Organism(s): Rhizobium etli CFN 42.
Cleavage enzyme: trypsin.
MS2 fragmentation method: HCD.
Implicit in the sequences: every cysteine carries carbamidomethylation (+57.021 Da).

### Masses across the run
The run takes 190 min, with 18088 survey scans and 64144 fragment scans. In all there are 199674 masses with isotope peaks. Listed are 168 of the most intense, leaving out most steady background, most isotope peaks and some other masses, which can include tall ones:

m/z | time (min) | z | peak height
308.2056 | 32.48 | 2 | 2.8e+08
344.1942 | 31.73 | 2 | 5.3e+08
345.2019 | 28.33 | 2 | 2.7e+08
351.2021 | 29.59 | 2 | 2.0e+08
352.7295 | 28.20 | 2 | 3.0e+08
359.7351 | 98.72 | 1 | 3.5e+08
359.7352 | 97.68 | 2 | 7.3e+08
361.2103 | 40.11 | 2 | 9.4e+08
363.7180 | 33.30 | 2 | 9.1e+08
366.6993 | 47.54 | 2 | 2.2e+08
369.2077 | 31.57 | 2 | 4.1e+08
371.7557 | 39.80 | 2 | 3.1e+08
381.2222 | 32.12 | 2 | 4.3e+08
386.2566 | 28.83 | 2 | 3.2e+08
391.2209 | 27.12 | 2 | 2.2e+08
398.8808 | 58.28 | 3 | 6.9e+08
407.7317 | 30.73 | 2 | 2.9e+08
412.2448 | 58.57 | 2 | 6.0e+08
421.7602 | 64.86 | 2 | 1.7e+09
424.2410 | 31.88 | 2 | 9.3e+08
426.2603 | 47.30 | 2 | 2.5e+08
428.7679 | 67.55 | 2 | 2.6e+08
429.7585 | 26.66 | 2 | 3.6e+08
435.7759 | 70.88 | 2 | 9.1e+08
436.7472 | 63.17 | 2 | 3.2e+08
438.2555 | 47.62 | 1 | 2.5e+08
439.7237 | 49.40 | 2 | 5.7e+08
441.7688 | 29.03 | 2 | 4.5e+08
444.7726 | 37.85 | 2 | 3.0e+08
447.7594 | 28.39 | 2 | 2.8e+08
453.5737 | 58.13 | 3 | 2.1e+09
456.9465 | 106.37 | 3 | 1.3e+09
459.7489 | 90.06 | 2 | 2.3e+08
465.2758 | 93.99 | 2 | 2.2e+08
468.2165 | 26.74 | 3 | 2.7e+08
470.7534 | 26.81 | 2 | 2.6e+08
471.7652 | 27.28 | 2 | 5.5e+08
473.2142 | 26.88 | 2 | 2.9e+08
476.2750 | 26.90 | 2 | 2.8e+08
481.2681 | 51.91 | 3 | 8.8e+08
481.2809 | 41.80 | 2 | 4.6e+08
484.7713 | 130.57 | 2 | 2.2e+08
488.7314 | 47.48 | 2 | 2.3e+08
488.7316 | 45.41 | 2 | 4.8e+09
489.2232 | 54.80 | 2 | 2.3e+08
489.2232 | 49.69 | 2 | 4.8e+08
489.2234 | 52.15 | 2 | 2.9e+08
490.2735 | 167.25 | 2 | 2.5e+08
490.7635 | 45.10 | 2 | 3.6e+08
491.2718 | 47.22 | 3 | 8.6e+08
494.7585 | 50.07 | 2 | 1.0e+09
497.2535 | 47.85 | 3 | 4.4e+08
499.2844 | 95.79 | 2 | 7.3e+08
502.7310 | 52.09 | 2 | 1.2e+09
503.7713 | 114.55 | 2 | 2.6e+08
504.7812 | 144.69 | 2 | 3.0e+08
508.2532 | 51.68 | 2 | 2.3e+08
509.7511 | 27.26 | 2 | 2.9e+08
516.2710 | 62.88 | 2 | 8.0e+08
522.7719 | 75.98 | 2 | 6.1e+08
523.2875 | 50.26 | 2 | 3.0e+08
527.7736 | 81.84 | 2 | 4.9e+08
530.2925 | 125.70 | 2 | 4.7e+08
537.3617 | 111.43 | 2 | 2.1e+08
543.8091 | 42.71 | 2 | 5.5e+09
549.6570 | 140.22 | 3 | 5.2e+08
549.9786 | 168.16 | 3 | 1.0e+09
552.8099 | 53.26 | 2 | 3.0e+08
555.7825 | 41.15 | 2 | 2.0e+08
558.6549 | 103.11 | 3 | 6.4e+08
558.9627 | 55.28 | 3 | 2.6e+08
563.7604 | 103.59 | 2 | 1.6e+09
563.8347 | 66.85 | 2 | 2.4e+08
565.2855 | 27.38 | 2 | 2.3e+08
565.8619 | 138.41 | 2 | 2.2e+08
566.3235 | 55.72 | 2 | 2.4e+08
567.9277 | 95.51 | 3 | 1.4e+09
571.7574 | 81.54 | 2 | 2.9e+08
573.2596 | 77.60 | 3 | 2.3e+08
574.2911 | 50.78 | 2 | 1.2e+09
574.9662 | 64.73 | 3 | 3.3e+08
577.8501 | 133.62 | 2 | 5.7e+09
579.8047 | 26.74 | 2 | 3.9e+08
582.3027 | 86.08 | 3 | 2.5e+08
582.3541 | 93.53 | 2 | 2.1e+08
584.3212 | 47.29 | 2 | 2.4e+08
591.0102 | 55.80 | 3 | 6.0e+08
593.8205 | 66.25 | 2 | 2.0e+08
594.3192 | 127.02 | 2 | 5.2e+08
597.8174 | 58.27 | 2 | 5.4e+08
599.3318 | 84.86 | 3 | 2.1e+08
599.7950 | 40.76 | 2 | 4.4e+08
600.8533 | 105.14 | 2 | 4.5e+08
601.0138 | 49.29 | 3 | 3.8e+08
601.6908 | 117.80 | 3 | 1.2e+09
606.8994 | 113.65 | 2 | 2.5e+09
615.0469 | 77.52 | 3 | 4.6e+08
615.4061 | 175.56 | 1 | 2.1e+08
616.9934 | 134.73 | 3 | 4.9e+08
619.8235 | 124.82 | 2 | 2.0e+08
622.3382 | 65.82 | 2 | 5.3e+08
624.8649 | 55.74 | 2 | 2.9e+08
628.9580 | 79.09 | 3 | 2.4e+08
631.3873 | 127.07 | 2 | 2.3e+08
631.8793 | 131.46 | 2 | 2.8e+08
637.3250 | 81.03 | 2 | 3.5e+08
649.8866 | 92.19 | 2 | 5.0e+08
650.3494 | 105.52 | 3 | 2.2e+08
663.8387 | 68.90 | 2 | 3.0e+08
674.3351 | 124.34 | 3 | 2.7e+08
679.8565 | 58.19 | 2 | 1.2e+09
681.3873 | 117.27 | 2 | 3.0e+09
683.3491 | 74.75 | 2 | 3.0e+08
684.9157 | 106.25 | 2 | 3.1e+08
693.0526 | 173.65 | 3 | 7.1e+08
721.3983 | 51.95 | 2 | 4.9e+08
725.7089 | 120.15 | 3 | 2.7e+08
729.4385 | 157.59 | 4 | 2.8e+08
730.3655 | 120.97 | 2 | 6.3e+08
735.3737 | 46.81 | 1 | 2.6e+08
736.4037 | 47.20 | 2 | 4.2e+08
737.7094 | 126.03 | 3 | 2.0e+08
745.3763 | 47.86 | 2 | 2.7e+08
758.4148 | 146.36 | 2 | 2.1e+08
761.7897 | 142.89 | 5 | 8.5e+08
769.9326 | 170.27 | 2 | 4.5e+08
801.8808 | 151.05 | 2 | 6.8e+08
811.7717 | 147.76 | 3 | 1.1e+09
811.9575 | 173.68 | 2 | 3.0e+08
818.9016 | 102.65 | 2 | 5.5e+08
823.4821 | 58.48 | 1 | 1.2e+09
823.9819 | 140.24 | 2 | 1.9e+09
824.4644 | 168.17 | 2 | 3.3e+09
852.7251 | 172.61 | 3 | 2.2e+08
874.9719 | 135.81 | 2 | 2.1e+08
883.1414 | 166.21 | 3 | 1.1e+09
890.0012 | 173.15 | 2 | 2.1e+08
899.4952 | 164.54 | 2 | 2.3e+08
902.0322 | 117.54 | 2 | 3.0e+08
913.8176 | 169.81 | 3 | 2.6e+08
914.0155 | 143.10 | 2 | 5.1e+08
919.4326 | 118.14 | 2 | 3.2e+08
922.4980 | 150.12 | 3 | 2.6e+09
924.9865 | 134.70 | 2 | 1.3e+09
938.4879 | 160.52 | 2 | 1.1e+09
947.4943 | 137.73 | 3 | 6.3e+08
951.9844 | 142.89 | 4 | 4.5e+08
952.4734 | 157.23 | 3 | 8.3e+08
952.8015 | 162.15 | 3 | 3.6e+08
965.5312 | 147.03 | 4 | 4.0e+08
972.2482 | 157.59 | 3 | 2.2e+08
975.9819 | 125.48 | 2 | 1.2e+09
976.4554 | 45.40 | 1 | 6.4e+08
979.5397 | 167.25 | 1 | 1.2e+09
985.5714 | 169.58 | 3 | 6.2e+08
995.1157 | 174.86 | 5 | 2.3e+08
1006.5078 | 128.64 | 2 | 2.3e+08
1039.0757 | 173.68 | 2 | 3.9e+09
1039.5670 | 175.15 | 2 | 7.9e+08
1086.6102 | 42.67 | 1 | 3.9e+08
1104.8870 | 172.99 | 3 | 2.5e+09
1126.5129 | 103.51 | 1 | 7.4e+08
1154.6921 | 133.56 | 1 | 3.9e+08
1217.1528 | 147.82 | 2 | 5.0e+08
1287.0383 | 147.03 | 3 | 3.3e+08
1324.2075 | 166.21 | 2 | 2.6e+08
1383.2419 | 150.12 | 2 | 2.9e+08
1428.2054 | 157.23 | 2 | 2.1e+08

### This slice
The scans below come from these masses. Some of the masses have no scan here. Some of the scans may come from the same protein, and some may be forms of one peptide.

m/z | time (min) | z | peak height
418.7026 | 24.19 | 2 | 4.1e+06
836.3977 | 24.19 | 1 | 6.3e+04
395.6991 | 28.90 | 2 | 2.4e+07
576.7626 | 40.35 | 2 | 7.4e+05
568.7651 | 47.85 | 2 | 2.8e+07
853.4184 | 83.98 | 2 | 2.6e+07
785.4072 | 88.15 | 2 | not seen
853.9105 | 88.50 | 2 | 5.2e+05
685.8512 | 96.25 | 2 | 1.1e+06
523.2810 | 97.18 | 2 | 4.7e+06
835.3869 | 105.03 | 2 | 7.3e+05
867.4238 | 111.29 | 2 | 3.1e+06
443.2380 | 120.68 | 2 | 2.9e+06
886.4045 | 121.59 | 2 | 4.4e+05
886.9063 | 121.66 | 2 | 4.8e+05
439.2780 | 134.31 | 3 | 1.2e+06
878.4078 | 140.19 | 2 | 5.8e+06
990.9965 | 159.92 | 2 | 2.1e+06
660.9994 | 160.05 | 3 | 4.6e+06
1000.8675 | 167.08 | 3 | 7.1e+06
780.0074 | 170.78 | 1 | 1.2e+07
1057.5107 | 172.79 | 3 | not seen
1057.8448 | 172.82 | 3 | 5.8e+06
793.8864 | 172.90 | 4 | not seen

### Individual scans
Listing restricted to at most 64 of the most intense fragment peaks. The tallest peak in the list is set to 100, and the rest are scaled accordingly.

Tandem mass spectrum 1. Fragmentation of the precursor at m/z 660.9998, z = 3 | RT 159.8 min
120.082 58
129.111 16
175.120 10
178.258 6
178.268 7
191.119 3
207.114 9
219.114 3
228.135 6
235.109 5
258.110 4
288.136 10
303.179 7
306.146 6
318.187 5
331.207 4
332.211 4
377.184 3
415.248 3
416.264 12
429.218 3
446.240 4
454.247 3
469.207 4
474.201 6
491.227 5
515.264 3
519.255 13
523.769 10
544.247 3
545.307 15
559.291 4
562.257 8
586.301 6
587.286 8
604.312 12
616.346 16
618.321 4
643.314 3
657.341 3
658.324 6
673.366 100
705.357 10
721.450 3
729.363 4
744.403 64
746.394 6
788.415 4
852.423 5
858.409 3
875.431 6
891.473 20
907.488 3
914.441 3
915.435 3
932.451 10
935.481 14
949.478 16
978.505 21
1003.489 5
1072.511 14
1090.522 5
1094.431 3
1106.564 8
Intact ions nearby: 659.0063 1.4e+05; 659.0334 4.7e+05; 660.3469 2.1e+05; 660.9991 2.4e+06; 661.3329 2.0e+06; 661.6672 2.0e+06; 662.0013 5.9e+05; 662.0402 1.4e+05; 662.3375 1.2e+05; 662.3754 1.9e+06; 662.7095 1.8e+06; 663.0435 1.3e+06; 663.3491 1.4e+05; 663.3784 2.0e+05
Peak identities: 175.12 y1; 303.18 y2; 416.26 y3; 545.31 y4; 616.35 y5; 673.37 y6; 744.40 y7; 891.47 y8; 446.24 y8++; 978.51 y9; 1106.56 y11; 559.29 y17+++; 306.15 b3; 377.18 b4; 491.23 b5; 604.31 b6; 875.43 b9; 932.45 b10; 1003.49 b11; 1090.52 b12; 288.14 b3-H2O; 474.20 b5-NH3; 586.30 b6-H2O; 587.29 b6-NH3; 657.34 b7-H2O; 658.32 b7-NH3; 729.36 b8-NH3; 858.41 b9-NH3; 914.44 b10-H2O; 1072.51 b12-H2O; 191.12 int FA-CO; 207.11 int SF-CO; 219.11 int FA; 228.14 int NI; 235.11 int SF; 258.11 int AEG; 120.08 F immonium
Assignment: ASFANIAAEGASFAGAELQR, probability 99%

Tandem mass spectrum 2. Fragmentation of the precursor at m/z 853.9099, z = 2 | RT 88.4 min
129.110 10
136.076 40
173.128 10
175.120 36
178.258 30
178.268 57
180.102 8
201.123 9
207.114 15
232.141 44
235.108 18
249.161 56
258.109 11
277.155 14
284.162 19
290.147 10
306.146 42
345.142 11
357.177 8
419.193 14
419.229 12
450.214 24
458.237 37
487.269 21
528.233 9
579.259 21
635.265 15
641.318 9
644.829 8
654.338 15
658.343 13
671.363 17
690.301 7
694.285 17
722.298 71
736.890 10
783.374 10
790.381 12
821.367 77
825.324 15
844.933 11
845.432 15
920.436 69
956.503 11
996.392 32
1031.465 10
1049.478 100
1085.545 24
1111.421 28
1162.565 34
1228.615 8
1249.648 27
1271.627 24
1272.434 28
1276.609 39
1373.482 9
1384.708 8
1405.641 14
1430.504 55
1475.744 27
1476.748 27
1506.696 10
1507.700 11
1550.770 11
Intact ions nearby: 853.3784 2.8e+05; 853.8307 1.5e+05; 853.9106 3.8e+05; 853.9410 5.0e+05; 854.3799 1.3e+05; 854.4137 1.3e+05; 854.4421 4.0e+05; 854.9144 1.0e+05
Peak identities: 175.12 y1; 290.15 y2; 419.19 y3; 635.27 y5; 722.30 y6; 821.37 y7; 920.44 y8; 1049.48 y9; 1162.57 y10; 1276.61 y11; 1405.64 y12; 1506.70 y13; 201.12 b2; 658.34 b6; 1031.47 y9-H2O; 284.16 b3-H2O; 528.23 b5-NH3; 641.32 b6-NH3; 173.13 a2; 345.14 int TQ(deam)N; 357.18 int Q(deam)NL; 1507.70 y13 isotope
Assignment: VTTQ(deam)NLEVVSTDEDR, probability 99%

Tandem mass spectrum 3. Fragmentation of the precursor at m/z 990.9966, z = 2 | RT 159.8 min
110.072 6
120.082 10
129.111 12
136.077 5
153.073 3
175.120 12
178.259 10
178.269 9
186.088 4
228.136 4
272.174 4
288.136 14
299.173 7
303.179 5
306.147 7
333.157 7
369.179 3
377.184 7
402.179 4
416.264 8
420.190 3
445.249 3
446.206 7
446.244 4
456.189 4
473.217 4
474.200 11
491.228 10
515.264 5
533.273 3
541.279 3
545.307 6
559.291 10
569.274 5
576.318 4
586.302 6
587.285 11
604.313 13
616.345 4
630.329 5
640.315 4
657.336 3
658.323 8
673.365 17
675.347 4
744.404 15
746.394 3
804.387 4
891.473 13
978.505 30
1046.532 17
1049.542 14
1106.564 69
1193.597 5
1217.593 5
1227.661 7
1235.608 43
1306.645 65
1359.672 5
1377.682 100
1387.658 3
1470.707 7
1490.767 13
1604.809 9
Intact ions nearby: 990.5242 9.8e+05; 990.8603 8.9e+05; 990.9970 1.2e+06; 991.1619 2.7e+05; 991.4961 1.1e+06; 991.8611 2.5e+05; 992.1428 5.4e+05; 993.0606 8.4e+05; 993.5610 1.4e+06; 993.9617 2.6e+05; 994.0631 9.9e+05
The same neutral mass as scan 1, in a different charge state and at about the same time. The peaks in common include that scan's y3, y4, y5, y6, y7, y8, y9 and y11.
Peak identities: 175.12 y1; 303.18 y2; 416.26 y3; 545.31 y4; 616.35 y5; 673.37 y6; 744.40 y7; 891.47 y8; 978.51 y9; 1049.54 y10; 1106.56 y11; 1235.61 y12; 1306.65 y13; 1377.68 y14; 1490.77 y15; 1604.81 y16; 306.15 b3; 377.18 b4; 491.23 b5; 604.31 b6; 675.35 b7; 1217.59 y12-H2O; 1359.67 y14-H2O; 288.14 b3-H2O; 473.22 b5-H2O; 474.20 b5-NH3; 586.30 b6-H2O; 587.29 b6-NH3; 657.34 b7-H2O; 658.32 b7-NH3; 576.32 a6; 186.09 int AN; 228.14 int NI; 299.17 int ANI; 333.16 int FAN; 420.19 int SFAN; 446.24 int FANI; 120.08 F immonium
Assignment: ASFANIAAEGASFAGAELQR, probability 99%

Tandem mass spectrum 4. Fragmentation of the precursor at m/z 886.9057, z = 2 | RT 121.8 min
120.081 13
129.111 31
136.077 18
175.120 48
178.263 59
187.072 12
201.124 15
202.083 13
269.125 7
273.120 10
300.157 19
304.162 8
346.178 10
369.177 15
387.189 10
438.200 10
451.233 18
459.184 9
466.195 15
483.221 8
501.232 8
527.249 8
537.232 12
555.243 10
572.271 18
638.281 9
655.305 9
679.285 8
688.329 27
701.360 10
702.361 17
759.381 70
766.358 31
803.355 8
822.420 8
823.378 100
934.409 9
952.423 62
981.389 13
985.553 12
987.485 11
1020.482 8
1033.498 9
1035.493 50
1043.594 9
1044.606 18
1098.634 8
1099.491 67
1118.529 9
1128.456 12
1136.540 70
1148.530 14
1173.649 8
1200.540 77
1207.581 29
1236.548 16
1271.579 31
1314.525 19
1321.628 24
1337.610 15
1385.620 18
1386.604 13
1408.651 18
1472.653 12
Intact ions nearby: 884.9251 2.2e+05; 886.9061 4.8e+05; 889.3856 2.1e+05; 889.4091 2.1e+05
Peak identities: 175.12 y1; 304.16 y2; 451.23 y3; 766.36 y6; 823.38 y7; 952.42 y8; 1099.49 y9; 1200.54 y10; 1271.58 y11; 1385.62 y12; 1472.65 y13; 187.07 b2; 300.16 b3; 387.19 b4; 501.23 b5; 572.27 b6; 702.36 y6-CH4SO; 759.38 y7-CH4SO; 934.41 y8-H2O; 1035.49 y9-CH4SO; 1136.54 y10-CH4SO; 1207.58 y11-CH4SO; 1321.63 y12-CH4SO; 1408.65 y13-CH4SO; 369.18 b4-H2O; 483.22 b5-H2O; 555.24 b6-NH3; 655.31 b7-H2O; 803.36 b8-NH3; 201.12 int LS; 202.08 int SN; 273.12 int SNA; 120.08 F immonium
Assignment: ADLSNATFEGPAM(ox)FER selected as M+1, probability 99%

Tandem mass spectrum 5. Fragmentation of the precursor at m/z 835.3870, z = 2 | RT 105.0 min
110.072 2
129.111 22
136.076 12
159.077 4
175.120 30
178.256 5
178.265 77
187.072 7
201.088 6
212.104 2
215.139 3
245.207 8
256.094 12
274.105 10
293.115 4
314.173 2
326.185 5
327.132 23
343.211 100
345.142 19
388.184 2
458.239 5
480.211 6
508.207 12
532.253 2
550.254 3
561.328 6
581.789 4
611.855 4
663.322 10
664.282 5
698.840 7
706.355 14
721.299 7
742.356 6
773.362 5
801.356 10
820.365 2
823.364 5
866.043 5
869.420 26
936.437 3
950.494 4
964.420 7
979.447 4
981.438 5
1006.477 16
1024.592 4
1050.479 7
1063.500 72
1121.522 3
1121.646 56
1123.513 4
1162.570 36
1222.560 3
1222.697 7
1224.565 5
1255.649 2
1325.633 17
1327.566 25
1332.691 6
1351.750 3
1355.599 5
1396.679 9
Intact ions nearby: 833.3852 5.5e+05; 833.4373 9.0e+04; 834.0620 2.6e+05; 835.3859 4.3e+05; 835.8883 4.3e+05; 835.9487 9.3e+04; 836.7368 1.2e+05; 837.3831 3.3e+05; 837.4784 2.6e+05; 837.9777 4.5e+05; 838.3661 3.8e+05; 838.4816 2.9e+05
Peak identities: 175.12 y1; 343.21 y3; 458.24 y4; 706.36 y6; 869.42 y7; 1006.48 y8; 1063.50 y9; 532.25 y9++; 1162.57 y10; 581.79 y10++; 1325.63 y11; 663.32 y11++; 1396.68 y12; 698.84 y12++; 742.36 y13++; 187.07 b2; 274.11 b3; 345.14 b4; 508.21 b5; 801.36 b8; 964.42 b9; 1327.57 b12; 664.28 b12++; 326.19 y3-NH3; 256.09 b3-H2O; 327.13 b4-H2O; 159.08 a2; 480.21 a5; 773.36 a8; 110.07 H immonium; 136.08 Y immonium
Assignment: DASAYVGHYTFDPAR, probability 99%
Probable second peptide in the scan: GVYETPGGTILLSAHR, 2+, precursor 835.95. Ions: 550.25 b5; 1024.59 y10; 1121.65 y11; 1222.70 y12

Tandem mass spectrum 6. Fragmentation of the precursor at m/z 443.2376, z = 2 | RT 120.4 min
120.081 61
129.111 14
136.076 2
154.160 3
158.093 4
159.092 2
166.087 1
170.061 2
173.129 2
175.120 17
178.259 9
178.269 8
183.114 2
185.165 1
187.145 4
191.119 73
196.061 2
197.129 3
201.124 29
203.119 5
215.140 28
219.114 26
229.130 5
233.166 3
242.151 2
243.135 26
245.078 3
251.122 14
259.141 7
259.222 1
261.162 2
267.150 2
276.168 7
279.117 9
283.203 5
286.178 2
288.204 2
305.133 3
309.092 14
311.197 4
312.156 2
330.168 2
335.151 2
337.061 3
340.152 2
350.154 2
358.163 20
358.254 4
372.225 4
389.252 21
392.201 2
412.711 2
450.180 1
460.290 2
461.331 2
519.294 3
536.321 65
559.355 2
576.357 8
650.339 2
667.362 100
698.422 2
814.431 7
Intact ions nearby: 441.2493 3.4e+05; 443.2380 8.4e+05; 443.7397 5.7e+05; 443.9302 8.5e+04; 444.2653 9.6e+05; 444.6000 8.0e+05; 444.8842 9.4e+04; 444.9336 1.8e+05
Peak identities: 175.12 y1; 276.17 y2; 389.25 y3; 536.32 y4; 667.36 y5; 814.43 y6; 219.11 b2; 350.15 b3; 158.09 y1-NH3; 259.14 y2-NH3; 372.23 y3-NH3; 519.29 y4-NH3; 650.34 y5-NH3; 191.12 a2; 187.15 int LT-CO; 197.13 int LT-H2O; 215.14 int LT; 233.17 int FL-CO; 251.12 int FM-CO; 261.16 int FL; 279.12 int FM; 392.20 int MFL; 120.08 F immonium
Assignment: AFMFLTR, probability 99%

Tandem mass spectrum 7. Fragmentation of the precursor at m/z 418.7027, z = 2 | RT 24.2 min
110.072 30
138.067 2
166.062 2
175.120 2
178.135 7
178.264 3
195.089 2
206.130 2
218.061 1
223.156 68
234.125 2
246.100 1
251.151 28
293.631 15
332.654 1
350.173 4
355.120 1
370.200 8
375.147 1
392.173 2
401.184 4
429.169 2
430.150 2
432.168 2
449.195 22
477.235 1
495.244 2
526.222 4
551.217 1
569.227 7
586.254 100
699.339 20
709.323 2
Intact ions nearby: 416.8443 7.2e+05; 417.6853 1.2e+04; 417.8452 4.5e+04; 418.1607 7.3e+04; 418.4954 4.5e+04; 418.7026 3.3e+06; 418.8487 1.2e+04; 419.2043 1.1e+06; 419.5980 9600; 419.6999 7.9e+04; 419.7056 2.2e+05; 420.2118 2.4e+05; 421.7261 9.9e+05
Peak identities: 175.12 y1; 392.17 y3; 449.20 y4; 586.25 y5; 293.63 y5++; 699.34 y6; 350.17 y6++; 251.15 b2; 375.15 y3-NH3; 432.17 y4-NH3; 569.23 y5-NH3; 370.20 b3-H2O; 223.16 a2; 195.09 int HG; 218.06 int GC; 355.12 int HGC; 110.07 H immonium
Assignment: HIHGCGR, probability 99%

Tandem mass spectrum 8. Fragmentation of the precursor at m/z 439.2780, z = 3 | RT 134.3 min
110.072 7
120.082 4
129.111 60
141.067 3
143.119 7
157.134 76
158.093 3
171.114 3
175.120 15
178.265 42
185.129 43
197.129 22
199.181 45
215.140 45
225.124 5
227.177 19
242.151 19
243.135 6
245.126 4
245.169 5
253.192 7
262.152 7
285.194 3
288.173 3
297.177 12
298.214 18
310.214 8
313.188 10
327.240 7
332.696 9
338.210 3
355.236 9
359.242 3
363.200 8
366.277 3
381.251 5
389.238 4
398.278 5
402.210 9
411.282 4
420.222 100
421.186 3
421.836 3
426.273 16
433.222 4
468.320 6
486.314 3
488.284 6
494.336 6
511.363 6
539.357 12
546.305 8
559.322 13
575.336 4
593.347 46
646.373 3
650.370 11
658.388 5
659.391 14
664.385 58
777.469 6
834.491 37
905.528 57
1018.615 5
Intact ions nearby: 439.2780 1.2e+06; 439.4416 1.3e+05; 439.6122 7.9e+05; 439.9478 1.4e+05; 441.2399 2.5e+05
Peak identities: no assignments
Assignment: no reliable match

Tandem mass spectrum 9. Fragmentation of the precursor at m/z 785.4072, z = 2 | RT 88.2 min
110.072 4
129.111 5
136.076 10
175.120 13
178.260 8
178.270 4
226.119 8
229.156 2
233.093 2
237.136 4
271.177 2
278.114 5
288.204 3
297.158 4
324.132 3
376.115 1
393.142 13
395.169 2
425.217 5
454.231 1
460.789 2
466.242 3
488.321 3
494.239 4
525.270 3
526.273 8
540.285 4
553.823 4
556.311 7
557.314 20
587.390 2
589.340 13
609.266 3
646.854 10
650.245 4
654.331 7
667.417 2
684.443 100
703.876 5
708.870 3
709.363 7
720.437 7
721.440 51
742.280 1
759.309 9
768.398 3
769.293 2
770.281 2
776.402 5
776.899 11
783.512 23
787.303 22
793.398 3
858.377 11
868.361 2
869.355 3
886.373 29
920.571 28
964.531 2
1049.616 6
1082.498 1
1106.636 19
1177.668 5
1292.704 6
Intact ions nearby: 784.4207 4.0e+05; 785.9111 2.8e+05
Peak identities: 175.12 y1; 288.20 y2; 488.32 y4; 587.39 y5; 684.44 y6; 783.51 y7; 920.57 y8; 460.79 y8++; 1049.62 y9; 1106.64 y10; 553.82 y10++; 1177.67 y11; 589.34 y11++; 1292.70 y12; 646.85 y12++; 703.88 y13++; 278.11 b2; 393.14 b3; 650.25 b6; 787.30 b7; 886.37 b8; 1082.50 b10; 271.18 y2-NH3; 667.42 y6-NH3; 376.12 b3-NH3; 769.29 b7-H2O; 770.28 b7-NH3; 868.36 b8-H2O; 759.31 a7; 858.38 a8; 776.40 precursor-H2O++; 776.90 precursor-NH3++; 237.14 int HV; 324.13 int GEH; 395.17 int AGEH; 110.07 H immonium; 136.08 Y immonium
Assignment: YNDAGEHVPVTVLR, probability 99%

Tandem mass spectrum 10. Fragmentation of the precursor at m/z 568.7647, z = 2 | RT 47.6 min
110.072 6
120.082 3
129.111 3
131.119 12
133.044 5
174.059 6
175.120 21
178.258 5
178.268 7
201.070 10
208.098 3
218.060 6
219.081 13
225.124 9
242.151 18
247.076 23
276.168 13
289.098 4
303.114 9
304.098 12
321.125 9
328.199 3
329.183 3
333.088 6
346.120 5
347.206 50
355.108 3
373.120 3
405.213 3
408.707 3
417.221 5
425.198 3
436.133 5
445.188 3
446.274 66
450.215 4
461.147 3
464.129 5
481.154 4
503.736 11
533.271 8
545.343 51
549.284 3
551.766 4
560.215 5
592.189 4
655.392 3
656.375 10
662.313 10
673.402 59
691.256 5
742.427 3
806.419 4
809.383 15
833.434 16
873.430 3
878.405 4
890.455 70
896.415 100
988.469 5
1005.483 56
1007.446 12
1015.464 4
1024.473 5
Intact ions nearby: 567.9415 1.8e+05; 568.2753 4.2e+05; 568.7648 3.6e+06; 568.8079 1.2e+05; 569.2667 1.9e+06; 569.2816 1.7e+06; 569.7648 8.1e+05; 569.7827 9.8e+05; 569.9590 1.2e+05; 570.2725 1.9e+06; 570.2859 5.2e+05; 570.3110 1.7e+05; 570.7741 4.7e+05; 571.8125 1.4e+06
Peak identities: 175.12 y1; 276.17 y2; 347.21 y3; 446.27 y4; 545.34 y5; 673.40 y6; 833.43 y7; 417.22 y7++; 890.46 y8; 1005.48 y9; 247.08 b2; 304.10 b3; 464.13 b4; 592.19 b5; 691.26 b6; 655.39 y6-H2O; 656.38 y6-NH3; 328.20 y6-H2O++; 408.71 y7-NH3++; 873.43 y8-NH3; 219.08 a2; 436.13 a4; 218.06 int GC; 289.10 int CQ; 333.09 int DGC; 346.12 int GCQ; 445.19 int GCQV; 461.15 int DGCQ; 133.04 C(cam) immonium
Assignment: MDGCQVVATR, probability 99%
Probable second peptide in the scan: LQSFEQTER, 2+, precursor 569.28. Ions: 242.15 b2; 329.18 b3; 405.21 y3; 533.27 y4; 662.31 y5; 809.38 y6; 896.42 y7; 1024.47 y8

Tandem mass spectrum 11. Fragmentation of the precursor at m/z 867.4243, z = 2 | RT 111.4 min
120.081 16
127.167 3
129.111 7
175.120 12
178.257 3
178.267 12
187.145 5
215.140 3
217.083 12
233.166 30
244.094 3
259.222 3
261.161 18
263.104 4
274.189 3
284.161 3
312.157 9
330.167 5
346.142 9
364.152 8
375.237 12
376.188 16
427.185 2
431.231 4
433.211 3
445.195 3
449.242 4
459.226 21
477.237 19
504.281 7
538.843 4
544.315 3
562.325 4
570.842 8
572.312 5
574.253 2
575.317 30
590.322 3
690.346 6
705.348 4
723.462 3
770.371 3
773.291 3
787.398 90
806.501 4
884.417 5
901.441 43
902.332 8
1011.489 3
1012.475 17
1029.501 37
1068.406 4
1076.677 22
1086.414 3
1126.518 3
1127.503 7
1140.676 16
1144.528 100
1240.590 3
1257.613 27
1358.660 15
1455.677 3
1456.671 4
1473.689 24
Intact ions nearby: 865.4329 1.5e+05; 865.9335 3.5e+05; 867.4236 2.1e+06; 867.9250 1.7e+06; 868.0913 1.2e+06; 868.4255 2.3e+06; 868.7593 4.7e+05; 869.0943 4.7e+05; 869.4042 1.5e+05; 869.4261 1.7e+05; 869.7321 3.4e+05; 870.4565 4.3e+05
Peak identities: 175.12 y1; 274.19 y2; 375.24 y3; 504.28 y4; 575.32 y5; 690.35 y6; 787.40 y7; 901.44 y8; 1029.50 y9; 1144.53 y10; 1257.61 y11; 1358.66 y12; 1473.69 y13; 261.16 b2; 376.19 b3; 477.24 b4; 590.32 b5; 705.35 b6; 770.37 y7-NH3; 884.42 y8-NH3; 1011.49 y9-H2O; 1012.48 y9-NH3; 1126.52 y10-H2O; 1127.50 y10-NH3; 1240.59 y11-NH3; 1455.68 y13-H2O; 1456.67 y13-NH3; 459.23 b4-H2O; 572.31 b5-H2O; 233.17 a2; 449.24 a4; 562.33 a5; 187.15 int TI-CO; 215.14 int TI; 217.08 int DT; 244.09 int DQ; 263.10 int FD; 312.16 int DTI-H2O; 330.17 int DTI; 346.14 int FDT-H2O; 364.15 int FDT; 445.20 int DTID; 120.08 F immonium
Assignment: LFDTIDQNPDAETVR, probability 99%

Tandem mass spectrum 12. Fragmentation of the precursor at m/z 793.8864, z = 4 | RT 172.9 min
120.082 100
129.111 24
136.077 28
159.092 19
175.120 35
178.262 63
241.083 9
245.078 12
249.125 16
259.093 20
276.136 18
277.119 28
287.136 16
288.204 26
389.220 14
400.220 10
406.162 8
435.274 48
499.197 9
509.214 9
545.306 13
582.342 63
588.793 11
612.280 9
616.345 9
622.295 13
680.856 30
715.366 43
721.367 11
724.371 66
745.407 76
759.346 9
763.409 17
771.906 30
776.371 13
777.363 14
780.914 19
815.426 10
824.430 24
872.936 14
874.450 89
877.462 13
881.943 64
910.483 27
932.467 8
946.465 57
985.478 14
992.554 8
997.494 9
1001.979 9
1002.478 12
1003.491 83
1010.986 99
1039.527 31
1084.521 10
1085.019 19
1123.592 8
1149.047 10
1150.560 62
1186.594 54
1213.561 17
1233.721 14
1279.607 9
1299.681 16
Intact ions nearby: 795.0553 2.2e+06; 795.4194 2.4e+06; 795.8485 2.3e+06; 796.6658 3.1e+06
Peak identities: 175.12 y1; 288.20 y2; 435.27 y3; 582.34 y4; 745.41 y5; 874.45 y6; 1003.49 y7; 1150.56 y8; 1279.61 y9; 509.21 b6; 622.30 b7; 721.37 b8; 877.46 b9; 588.79 b12++; 680.86 b14++; 724.37 b15++; 780.91 b16++; 824.43 b17++; 881.94 b18++; 946.47 b19++; 1010.99 b20++; 1084.52 b21++; 1149.05 b22++; 1213.56 b23++; 985.48 y7-H2O; 715.37 b15-H2O++; 771.91 b16-H2O++; 815.43 b17-H2O++; 872.94 b18-H2O++; 1001.98 b20-H2O++; 1002.48 b20-NH3++; 241.08 int EE-H2O; 245.08 int DE; 249.13 int EF-CO; 259.09 int EE; 277.12 int EF; 406.16 int EEF; 120.08 F immonium; 136.08 Y immonium; 1085.02 b21++ isotope
Assignment: GAGDAHIVRPSDIASISDEEFEEYFFLR selected as M+2, probability 99%

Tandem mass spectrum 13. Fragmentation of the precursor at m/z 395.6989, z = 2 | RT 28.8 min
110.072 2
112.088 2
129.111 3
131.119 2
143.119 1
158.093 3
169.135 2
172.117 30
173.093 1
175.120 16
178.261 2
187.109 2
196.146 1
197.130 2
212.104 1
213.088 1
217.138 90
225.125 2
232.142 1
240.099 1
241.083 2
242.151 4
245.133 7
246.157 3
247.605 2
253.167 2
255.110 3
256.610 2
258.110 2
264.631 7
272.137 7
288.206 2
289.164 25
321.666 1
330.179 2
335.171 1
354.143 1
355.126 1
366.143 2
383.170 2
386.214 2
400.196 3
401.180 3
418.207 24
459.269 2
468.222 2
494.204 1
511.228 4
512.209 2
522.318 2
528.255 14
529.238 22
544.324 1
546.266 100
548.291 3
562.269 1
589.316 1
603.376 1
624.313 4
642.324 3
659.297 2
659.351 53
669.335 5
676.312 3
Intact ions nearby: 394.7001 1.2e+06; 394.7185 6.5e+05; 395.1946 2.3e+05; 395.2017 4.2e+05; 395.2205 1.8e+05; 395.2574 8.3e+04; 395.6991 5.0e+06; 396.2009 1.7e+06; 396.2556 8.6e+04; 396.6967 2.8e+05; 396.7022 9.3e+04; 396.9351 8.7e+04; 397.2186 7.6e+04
Peak identities: no assignments
Assignment: no reliable match

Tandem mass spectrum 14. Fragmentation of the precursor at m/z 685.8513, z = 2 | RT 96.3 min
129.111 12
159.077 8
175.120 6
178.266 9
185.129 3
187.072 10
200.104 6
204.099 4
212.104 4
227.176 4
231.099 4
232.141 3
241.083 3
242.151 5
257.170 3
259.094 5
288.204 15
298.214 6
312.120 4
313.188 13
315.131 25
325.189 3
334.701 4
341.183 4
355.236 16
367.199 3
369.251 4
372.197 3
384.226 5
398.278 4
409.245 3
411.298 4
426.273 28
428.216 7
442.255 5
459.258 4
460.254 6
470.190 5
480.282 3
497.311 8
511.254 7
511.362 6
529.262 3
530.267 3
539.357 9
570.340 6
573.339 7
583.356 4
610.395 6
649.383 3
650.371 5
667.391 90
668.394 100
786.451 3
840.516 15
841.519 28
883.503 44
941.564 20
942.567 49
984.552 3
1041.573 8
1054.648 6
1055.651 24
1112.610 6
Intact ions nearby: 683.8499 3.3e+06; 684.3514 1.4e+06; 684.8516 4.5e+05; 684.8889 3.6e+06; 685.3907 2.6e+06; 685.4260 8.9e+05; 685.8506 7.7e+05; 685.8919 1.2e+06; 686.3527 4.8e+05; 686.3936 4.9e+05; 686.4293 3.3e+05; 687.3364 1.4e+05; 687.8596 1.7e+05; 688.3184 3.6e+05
Peak identities: 175.12 y1; 288.20 y2; 460.25 y4; 573.34 y5; 786.45 y7; 883.50 y8; 442.26 y8++; 984.55 y9; 1041.57 y10; 1112.61 y11; 259.09 b2; 241.08 b2-H2O; 312.12 b3-H2O; 470.19 b5-H2O; 231.10 a2
Assignment: EEAGTPNVIGDIR, probability 99%

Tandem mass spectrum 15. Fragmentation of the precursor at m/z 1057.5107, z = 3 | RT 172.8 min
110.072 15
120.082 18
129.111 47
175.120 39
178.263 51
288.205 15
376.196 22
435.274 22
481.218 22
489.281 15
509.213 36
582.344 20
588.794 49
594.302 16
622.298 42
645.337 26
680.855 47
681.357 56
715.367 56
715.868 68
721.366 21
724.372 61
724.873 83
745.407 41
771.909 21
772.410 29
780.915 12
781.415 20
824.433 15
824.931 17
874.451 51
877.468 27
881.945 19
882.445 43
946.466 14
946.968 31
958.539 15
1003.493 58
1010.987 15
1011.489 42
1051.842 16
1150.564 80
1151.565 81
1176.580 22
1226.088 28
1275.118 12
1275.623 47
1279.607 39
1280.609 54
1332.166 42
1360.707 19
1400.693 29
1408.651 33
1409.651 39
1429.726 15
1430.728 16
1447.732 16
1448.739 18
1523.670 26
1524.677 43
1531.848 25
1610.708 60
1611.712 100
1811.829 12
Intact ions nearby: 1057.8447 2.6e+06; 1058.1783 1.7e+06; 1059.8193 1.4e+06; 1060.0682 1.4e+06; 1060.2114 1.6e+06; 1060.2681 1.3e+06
Peak identities: 175.12 y1; 288.21 y2; 435.27 y3; 582.34 y4; 745.41 y5; 874.45 y6; 1003.49 y7; 1150.56 y8; 1279.61 y9; 1408.65 y10; 1523.67 y11; 1610.71 y12; 1275.12 y21++; 509.21 b6; 622.30 b7; 721.37 b8; 877.47 b9; 1176.58 b12; 588.79 b12++; 645.34 b13++; 1360.71 b14; 680.86 b14++; 1447.73 b15; 724.37 b15++; 780.92 b16++; 824.43 b17++; 881.95 b18++; 946.47 b19++; 1010.99 b20++; 1429.73 b15-H2O; 715.37 b15-H2O++; 771.91 b16-H2O++; 481.22 a6; 594.30 a7; 1051.84 precursor-NH3+++; 110.07 H immonium; 120.08 F immonium; 681.36 b14++ isotope; 715.87 b15-H2O++ isotope; 724.87 b15++ isotope; 772.41 b16-H2O++ isotope; 781.42 b16++ isotope; 824.93 b17++ isotope; 946.97 b19++ isotope; 1151.57 y8 isotope; 1280.61 y9 isotope; 1409.65 y10 isotope; 1430.73 b15-H2O isotope; 1448.74 b15 isotope; 1524.68 y11 isotope; 1611.71 y12 isotope
Assignment: GAGDAHIVRPSDIASISDEEFEEYFFLR, probability 99%

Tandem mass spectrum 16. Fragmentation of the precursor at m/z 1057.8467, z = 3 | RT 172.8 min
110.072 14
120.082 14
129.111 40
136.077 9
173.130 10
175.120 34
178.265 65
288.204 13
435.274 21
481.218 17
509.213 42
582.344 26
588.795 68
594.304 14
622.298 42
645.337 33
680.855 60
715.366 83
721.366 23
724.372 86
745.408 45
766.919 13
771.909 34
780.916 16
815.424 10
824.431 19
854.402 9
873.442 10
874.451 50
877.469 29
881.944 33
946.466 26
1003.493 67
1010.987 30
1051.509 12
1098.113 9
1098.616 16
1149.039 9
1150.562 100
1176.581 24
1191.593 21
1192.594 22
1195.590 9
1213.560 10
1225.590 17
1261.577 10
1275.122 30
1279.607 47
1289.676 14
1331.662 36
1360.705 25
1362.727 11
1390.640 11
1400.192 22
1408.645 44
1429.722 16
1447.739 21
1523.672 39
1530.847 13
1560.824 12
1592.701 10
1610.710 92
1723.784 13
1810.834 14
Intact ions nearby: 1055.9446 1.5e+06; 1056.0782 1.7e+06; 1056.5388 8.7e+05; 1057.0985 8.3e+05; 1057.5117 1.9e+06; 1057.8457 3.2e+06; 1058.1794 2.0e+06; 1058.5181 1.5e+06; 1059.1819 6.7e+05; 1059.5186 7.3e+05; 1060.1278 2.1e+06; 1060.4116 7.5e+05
Peak identities: 175.12 y1; 288.20 y2; 435.27 y3; 582.34 y4; 745.41 y5; 874.45 y6; 1003.49 y7; 1150.56 y8; 1279.61 y9; 1408.65 y10; 1523.67 y11; 1610.71 y12; 1723.78 y13; 1810.83 y14; 1225.59 y20++; 1275.12 y21++; 1331.66 y22++; 1400.19 y23++; 509.21 b6; 622.30 b7; 721.37 b8; 877.47 b9; 1176.58 b12; 588.80 b12++; 1289.68 b13; 645.34 b13++; 1360.71 b14; 680.86 b14++; 1447.74 b15; 724.37 b15++; 1560.82 b16; 780.92 b16++; 824.43 b17++; 881.94 b18++; 946.47 b19++; 1010.99 b20++; 1149.04 b22++; 1213.56 b23++; 1390.64 y10-H2O; 1592.70 y12-H2O; 1429.72 b15-H2O; 715.37 b15-H2O++; 771.91 b16-H2O++; 815.42 b17-H2O++; 481.22 a6; 594.30 a7; 1051.51 precursor-H2O+++; 110.07 H immonium; 120.08 F immonium; 136.08 Y immonium
Assignment: GAGDAHIVRPSDIASISDEEFEEYFFLR selected as M+1, probability 99%

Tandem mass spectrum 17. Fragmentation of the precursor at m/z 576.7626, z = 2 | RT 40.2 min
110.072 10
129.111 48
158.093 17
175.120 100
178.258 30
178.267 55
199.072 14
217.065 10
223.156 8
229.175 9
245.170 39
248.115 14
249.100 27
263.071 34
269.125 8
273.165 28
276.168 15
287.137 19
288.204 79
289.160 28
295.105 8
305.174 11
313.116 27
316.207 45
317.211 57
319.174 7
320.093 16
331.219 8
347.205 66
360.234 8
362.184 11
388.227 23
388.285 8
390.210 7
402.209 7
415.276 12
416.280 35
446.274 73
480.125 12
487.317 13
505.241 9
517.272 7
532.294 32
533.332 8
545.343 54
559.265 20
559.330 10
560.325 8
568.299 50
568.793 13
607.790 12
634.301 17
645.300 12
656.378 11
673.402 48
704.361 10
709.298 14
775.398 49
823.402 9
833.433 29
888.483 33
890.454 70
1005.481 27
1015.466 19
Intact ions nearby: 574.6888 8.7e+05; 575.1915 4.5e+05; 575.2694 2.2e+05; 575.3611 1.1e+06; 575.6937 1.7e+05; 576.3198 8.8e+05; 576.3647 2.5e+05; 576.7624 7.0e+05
Relative to scan 10, this peptide measures about 16.00 Da heavier. The peaks in common include scan 10's y2, y3, y4, y5, y6, y7, y8 and y9. Moved by the same mass: that scan's b2 to 263.07, b3 to 320.09, b4 to 480.13.
Peak identities: 175.12 y1; 276.17 y2; 347.21 y3; 446.27 y4; 545.34 y5; 673.40 y6; 833.43 y7; 890.45 y8; 1005.48 y9; 263.07 b2; 320.09 b3; 480.13 b4; 158.09 y1-NH3; 656.38 y6-NH3; 199.07 b2-CH4SO
Assignment: M(ox)DGCQVVATR, probability 99%

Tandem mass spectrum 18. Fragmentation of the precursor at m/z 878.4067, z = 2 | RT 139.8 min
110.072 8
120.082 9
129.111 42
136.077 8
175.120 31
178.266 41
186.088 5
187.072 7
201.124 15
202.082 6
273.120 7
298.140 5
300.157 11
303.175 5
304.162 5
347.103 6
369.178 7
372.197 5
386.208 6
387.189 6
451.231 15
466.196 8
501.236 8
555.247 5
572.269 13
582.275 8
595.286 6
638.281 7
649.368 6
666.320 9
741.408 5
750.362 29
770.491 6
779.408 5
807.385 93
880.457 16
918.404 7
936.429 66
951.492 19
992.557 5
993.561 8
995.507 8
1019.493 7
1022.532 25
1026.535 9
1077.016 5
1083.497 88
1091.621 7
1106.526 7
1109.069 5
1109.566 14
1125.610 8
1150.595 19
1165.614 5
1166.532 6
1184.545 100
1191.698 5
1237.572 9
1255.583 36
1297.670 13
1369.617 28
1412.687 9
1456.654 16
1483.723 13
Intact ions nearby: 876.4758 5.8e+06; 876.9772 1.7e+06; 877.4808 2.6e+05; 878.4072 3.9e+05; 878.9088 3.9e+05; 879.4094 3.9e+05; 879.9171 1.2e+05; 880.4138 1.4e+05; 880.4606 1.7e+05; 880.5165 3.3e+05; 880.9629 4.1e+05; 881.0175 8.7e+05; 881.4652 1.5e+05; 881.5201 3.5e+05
Peak identities: 175.12 y1; 304.16 y2; 451.23 y3; 582.28 y4; 750.36 y6; 807.39 y7; 936.43 y8; 1083.50 y9; 1184.55 y10; 1255.58 y11; 1369.62 y12; 1456.65 y13; 187.07 b2; 300.16 b3; 387.19 b4; 501.24 b5; 572.27 b6; 1166.53 y10-H2O; 1237.57 y11-H2O; 369.18 b4-H2O; 555.25 b6-NH3; 186.09 int NA; 201.12 int LS; 202.08 int SN; 273.12 int SNA; 386.21 int LSNA; 120.08 F immonium
Assignment: ADLSNATFEGPAMFER, probability 99%

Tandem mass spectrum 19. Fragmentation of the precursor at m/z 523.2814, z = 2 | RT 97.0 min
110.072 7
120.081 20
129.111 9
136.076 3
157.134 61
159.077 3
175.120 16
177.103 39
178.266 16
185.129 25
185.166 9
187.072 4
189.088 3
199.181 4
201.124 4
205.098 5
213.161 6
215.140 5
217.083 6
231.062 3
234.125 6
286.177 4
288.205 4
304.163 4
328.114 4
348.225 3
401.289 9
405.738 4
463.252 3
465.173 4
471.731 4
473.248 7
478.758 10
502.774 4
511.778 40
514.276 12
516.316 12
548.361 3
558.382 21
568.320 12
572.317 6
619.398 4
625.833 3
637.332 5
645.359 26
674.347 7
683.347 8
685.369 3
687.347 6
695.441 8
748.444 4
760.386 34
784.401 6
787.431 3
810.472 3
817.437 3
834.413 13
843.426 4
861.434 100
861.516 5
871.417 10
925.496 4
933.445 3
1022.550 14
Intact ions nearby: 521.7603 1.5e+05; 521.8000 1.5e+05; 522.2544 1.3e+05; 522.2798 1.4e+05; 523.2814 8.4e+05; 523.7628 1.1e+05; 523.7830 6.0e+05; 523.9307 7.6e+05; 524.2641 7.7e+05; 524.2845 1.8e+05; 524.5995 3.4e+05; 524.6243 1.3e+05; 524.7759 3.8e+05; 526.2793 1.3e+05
Peak identities: 175.12 y1; 288.21 y2; 401.29 y3; 516.32 y4; 645.36 y5; 760.39 y6; 861.43 y7; 185.13 b2; 286.18 b3; 843.43 y7-H2O; 478.76 y8-H2O++; 157.13 a2; 514.28 precursor-H2O++; 189.09 int TD-CO; 215.14 int LT; 217.08 int TD
Assignment: ALTDEDLLR, probability 99%

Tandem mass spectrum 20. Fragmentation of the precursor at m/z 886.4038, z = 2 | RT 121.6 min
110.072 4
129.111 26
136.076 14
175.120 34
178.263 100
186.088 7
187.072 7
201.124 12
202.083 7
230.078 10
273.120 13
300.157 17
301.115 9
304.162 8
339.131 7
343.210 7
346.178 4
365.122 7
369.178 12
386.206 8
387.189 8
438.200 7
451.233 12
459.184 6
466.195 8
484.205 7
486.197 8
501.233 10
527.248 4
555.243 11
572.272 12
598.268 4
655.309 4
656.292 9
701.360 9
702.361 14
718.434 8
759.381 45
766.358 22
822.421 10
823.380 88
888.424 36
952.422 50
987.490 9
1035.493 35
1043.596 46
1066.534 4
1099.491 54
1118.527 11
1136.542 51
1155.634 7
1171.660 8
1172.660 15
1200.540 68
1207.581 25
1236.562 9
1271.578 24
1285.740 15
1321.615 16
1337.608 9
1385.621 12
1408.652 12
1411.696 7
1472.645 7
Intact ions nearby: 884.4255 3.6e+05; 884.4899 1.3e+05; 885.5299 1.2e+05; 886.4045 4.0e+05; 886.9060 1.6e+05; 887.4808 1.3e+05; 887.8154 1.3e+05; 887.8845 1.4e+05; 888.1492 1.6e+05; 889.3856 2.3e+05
Compared with scan 18, this peptide measures about 15.99 Da heavier. The peaks in common include that scan's b2, b3, b4, b5, b6, y1, y2 and y3. Shifted by that mass: that scan's y4 to 598.27, y6 to 766.36, y7 to 823.38, y8 to 952.42, y9 to 1099.49.
Peak identities: 175.12 y1; 304.16 y2; 451.23 y3; 598.27 y4; 766.36 y6; 823.38 y7; 952.42 y8; 1099.49 y9; 1200.54 y10; 1271.58 y11; 1385.62 y12; 1472.65 y13; 187.07 b2; 300.16 b3; 387.19 b4; 501.23 b5; 572.27 b6; 702.36 y6-CH4SO; 759.38 y7-CH4SO; 888.42 y8-CH4SO; 1035.49 y9-CH4SO; 1136.54 y10-CH4SO; 1207.58 y11-CH4SO; 1321.62 y12-CH4SO; 1408.65 y13-CH4SO; 369.18 b4-H2O; 484.21 b5-NH3; 555.24 b6-NH3; 655.31 b7-H2O; 656.29 b7-NH3; 186.09 int NA; 201.12 int LS; 202.08 int SN; 273.12 int SNA; 386.21 int LSNA
Assignment: ADLSNATFEGPAM(ox)FER, probability 99%

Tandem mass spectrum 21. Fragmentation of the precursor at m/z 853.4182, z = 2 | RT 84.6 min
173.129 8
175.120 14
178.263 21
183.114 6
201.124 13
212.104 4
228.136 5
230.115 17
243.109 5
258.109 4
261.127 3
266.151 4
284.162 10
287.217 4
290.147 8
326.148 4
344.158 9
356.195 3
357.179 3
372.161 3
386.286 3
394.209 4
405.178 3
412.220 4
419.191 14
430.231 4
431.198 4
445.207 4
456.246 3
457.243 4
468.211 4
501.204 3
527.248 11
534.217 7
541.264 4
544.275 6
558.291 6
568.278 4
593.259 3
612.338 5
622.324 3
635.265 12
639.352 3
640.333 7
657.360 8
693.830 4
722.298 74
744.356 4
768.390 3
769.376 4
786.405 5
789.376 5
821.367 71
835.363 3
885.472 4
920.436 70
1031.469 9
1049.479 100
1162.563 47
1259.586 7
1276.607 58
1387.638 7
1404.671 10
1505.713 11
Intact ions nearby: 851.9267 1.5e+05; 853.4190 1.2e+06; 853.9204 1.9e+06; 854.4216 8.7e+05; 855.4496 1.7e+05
Relative to scan 2, the neutral mass is about 0.98 Da lighter. Shared peaks include scan 2's y3, y5, y6, y7, y8, y9, y10 and y11. Shifted by that mass: that scan's b6 to 657.36, y12 to 1404.67, y13 to 1505.71.
Peak identities: 175.12 y1; 290.15 y2; 419.19 y3; 534.22 y4; 635.27 y5; 722.30 y6; 821.37 y7; 920.44 y8; 1049.48 y9; 1162.56 y10; 1276.61 y11; 1404.67 y12; 1505.71 y13; 201.12 b2; 430.23 b4; 544.28 b5; 657.36 b6; 786.41 b7; 885.47 b8; 1031.47 y9-H2O; 1259.59 y11-NH3; 1387.64 y12-NH3; 693.83 y12-H2O++; 744.36 y13-H2O++; 183.11 b2-H2O; 284.16 b3-H2O; 412.22 b4-H2O; 527.25 b5-NH3; 639.35 b6-H2O; 640.33 b6-NH3; 768.39 b7-H2O; 769.38 b7-NH3; 173.13 a2; 212.10 int TQ-H2O; 228.14 int NL; 230.12 int TQ; 243.11 int QN; 326.15 int TQN-H2O; 344.16 int TQN; 356.20 int QNL; 357.18 int NLE; 445.21 int TTQN; 456.25 int NLEV; 457.24 int TQNL
Assignment: VTTQNLEVVSTDEDR, probability 99%

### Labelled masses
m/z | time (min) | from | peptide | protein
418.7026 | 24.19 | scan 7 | HIHGCGR | soxDch
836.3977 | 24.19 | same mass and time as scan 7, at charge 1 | HIHGCGR | soxDch
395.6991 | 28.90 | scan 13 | unlabelled | -
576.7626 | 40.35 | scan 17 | M(ox)DGCQVVATR | rplC
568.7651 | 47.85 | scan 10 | MDGCQVVATR | rplC
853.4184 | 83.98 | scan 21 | VTTQNLEVVSTDEDR | rplC
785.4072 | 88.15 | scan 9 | YNDAGEHVPVTVLR | rplC
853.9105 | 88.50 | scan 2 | VTTQ(deam)NLEVVSTDEDR | rplC
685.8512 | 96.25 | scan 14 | EEAGTPNVIGDIR | Hypothetical conserved protein (Q2K0L2)
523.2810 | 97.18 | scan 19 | ALTDEDLLR | Hypothetical conserved protein (Q2K2P8)
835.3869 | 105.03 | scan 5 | DASAYVGHYTFDPAR | Hypothetical conserved protein (Q2K0L2)
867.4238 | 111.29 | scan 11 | LFDTIDQNPDAETVR | Hypothetical conserved protein (Q2K2P8)
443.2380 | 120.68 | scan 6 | AFMFLTR | Hypothetical conserved protein (Q2KAU5)
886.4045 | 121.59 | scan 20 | ADLSNATFEGPAM(ox)FER | Hypothetical conserved protein (Q2KAU5)
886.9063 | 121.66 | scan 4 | ADLSNATFEGPAM(ox)FER selected as M+1 | Hypothetical conserved protein (Q2KAU5)
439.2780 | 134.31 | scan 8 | unlabelled | -
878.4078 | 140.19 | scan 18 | ADLSNATFEGPAMFER | Hypothetical conserved protein (Q2KAU5)
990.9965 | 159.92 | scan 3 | ASFANIAAEGASFAGAELQR | Hypothetical conserved protein (Q2KAU5)
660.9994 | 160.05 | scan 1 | ASFANIAAEGASFAGAELQR | Hypothetical conserved protein (Q2KAU5)
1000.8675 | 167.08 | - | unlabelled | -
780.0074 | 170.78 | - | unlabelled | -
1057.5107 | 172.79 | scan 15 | GAGDAHIVRPSDIASISDEEFEEYFFLR | soxDch
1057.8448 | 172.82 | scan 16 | GAGDAHIVRPSDIASISDEEFEEYFFLR selected as M+1 | soxDch
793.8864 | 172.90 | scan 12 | GAGDAHIVRPSDIASISDEEFEEYFFLR selected as M+2 | soxDch

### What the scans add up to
- Scans 1, 3, 4, 6, 18 and 20: 3 peptides of Hypothetical conserved protein (RHE_CH01236, Q2KAU5). These scans cover residues 106-125 and 166-188 of its 233 residues.
- Scans 2, 9, 10, 17 and 21: 3 peptides of Large ribosomal subunit protein uL3 (rplC, Q2K9L6). These scans cover residues 16-39 and 171-185 of its 213 residues.
- Scans 5 and 14: 2 peptides of Hypothetical conserved protein (RHE_PE00221, Q2K0L2). These scans cover residues 310-322 and 469-483 of its 499 residues.
- Scans 7, 12, 15 and 16: 2 peptides of Sarcosine oxidase delta subunit protein (soxDch, Q2K479). These scans cover residues 20-47 and 60-66 of its 113 residues.
- Scans 11 and 19: 2 peptides of Hypothetical conserved protein (RHE_PA00164, Q2K2P8). These scans cover residues 44-52 and 71-85 of its 210 residues.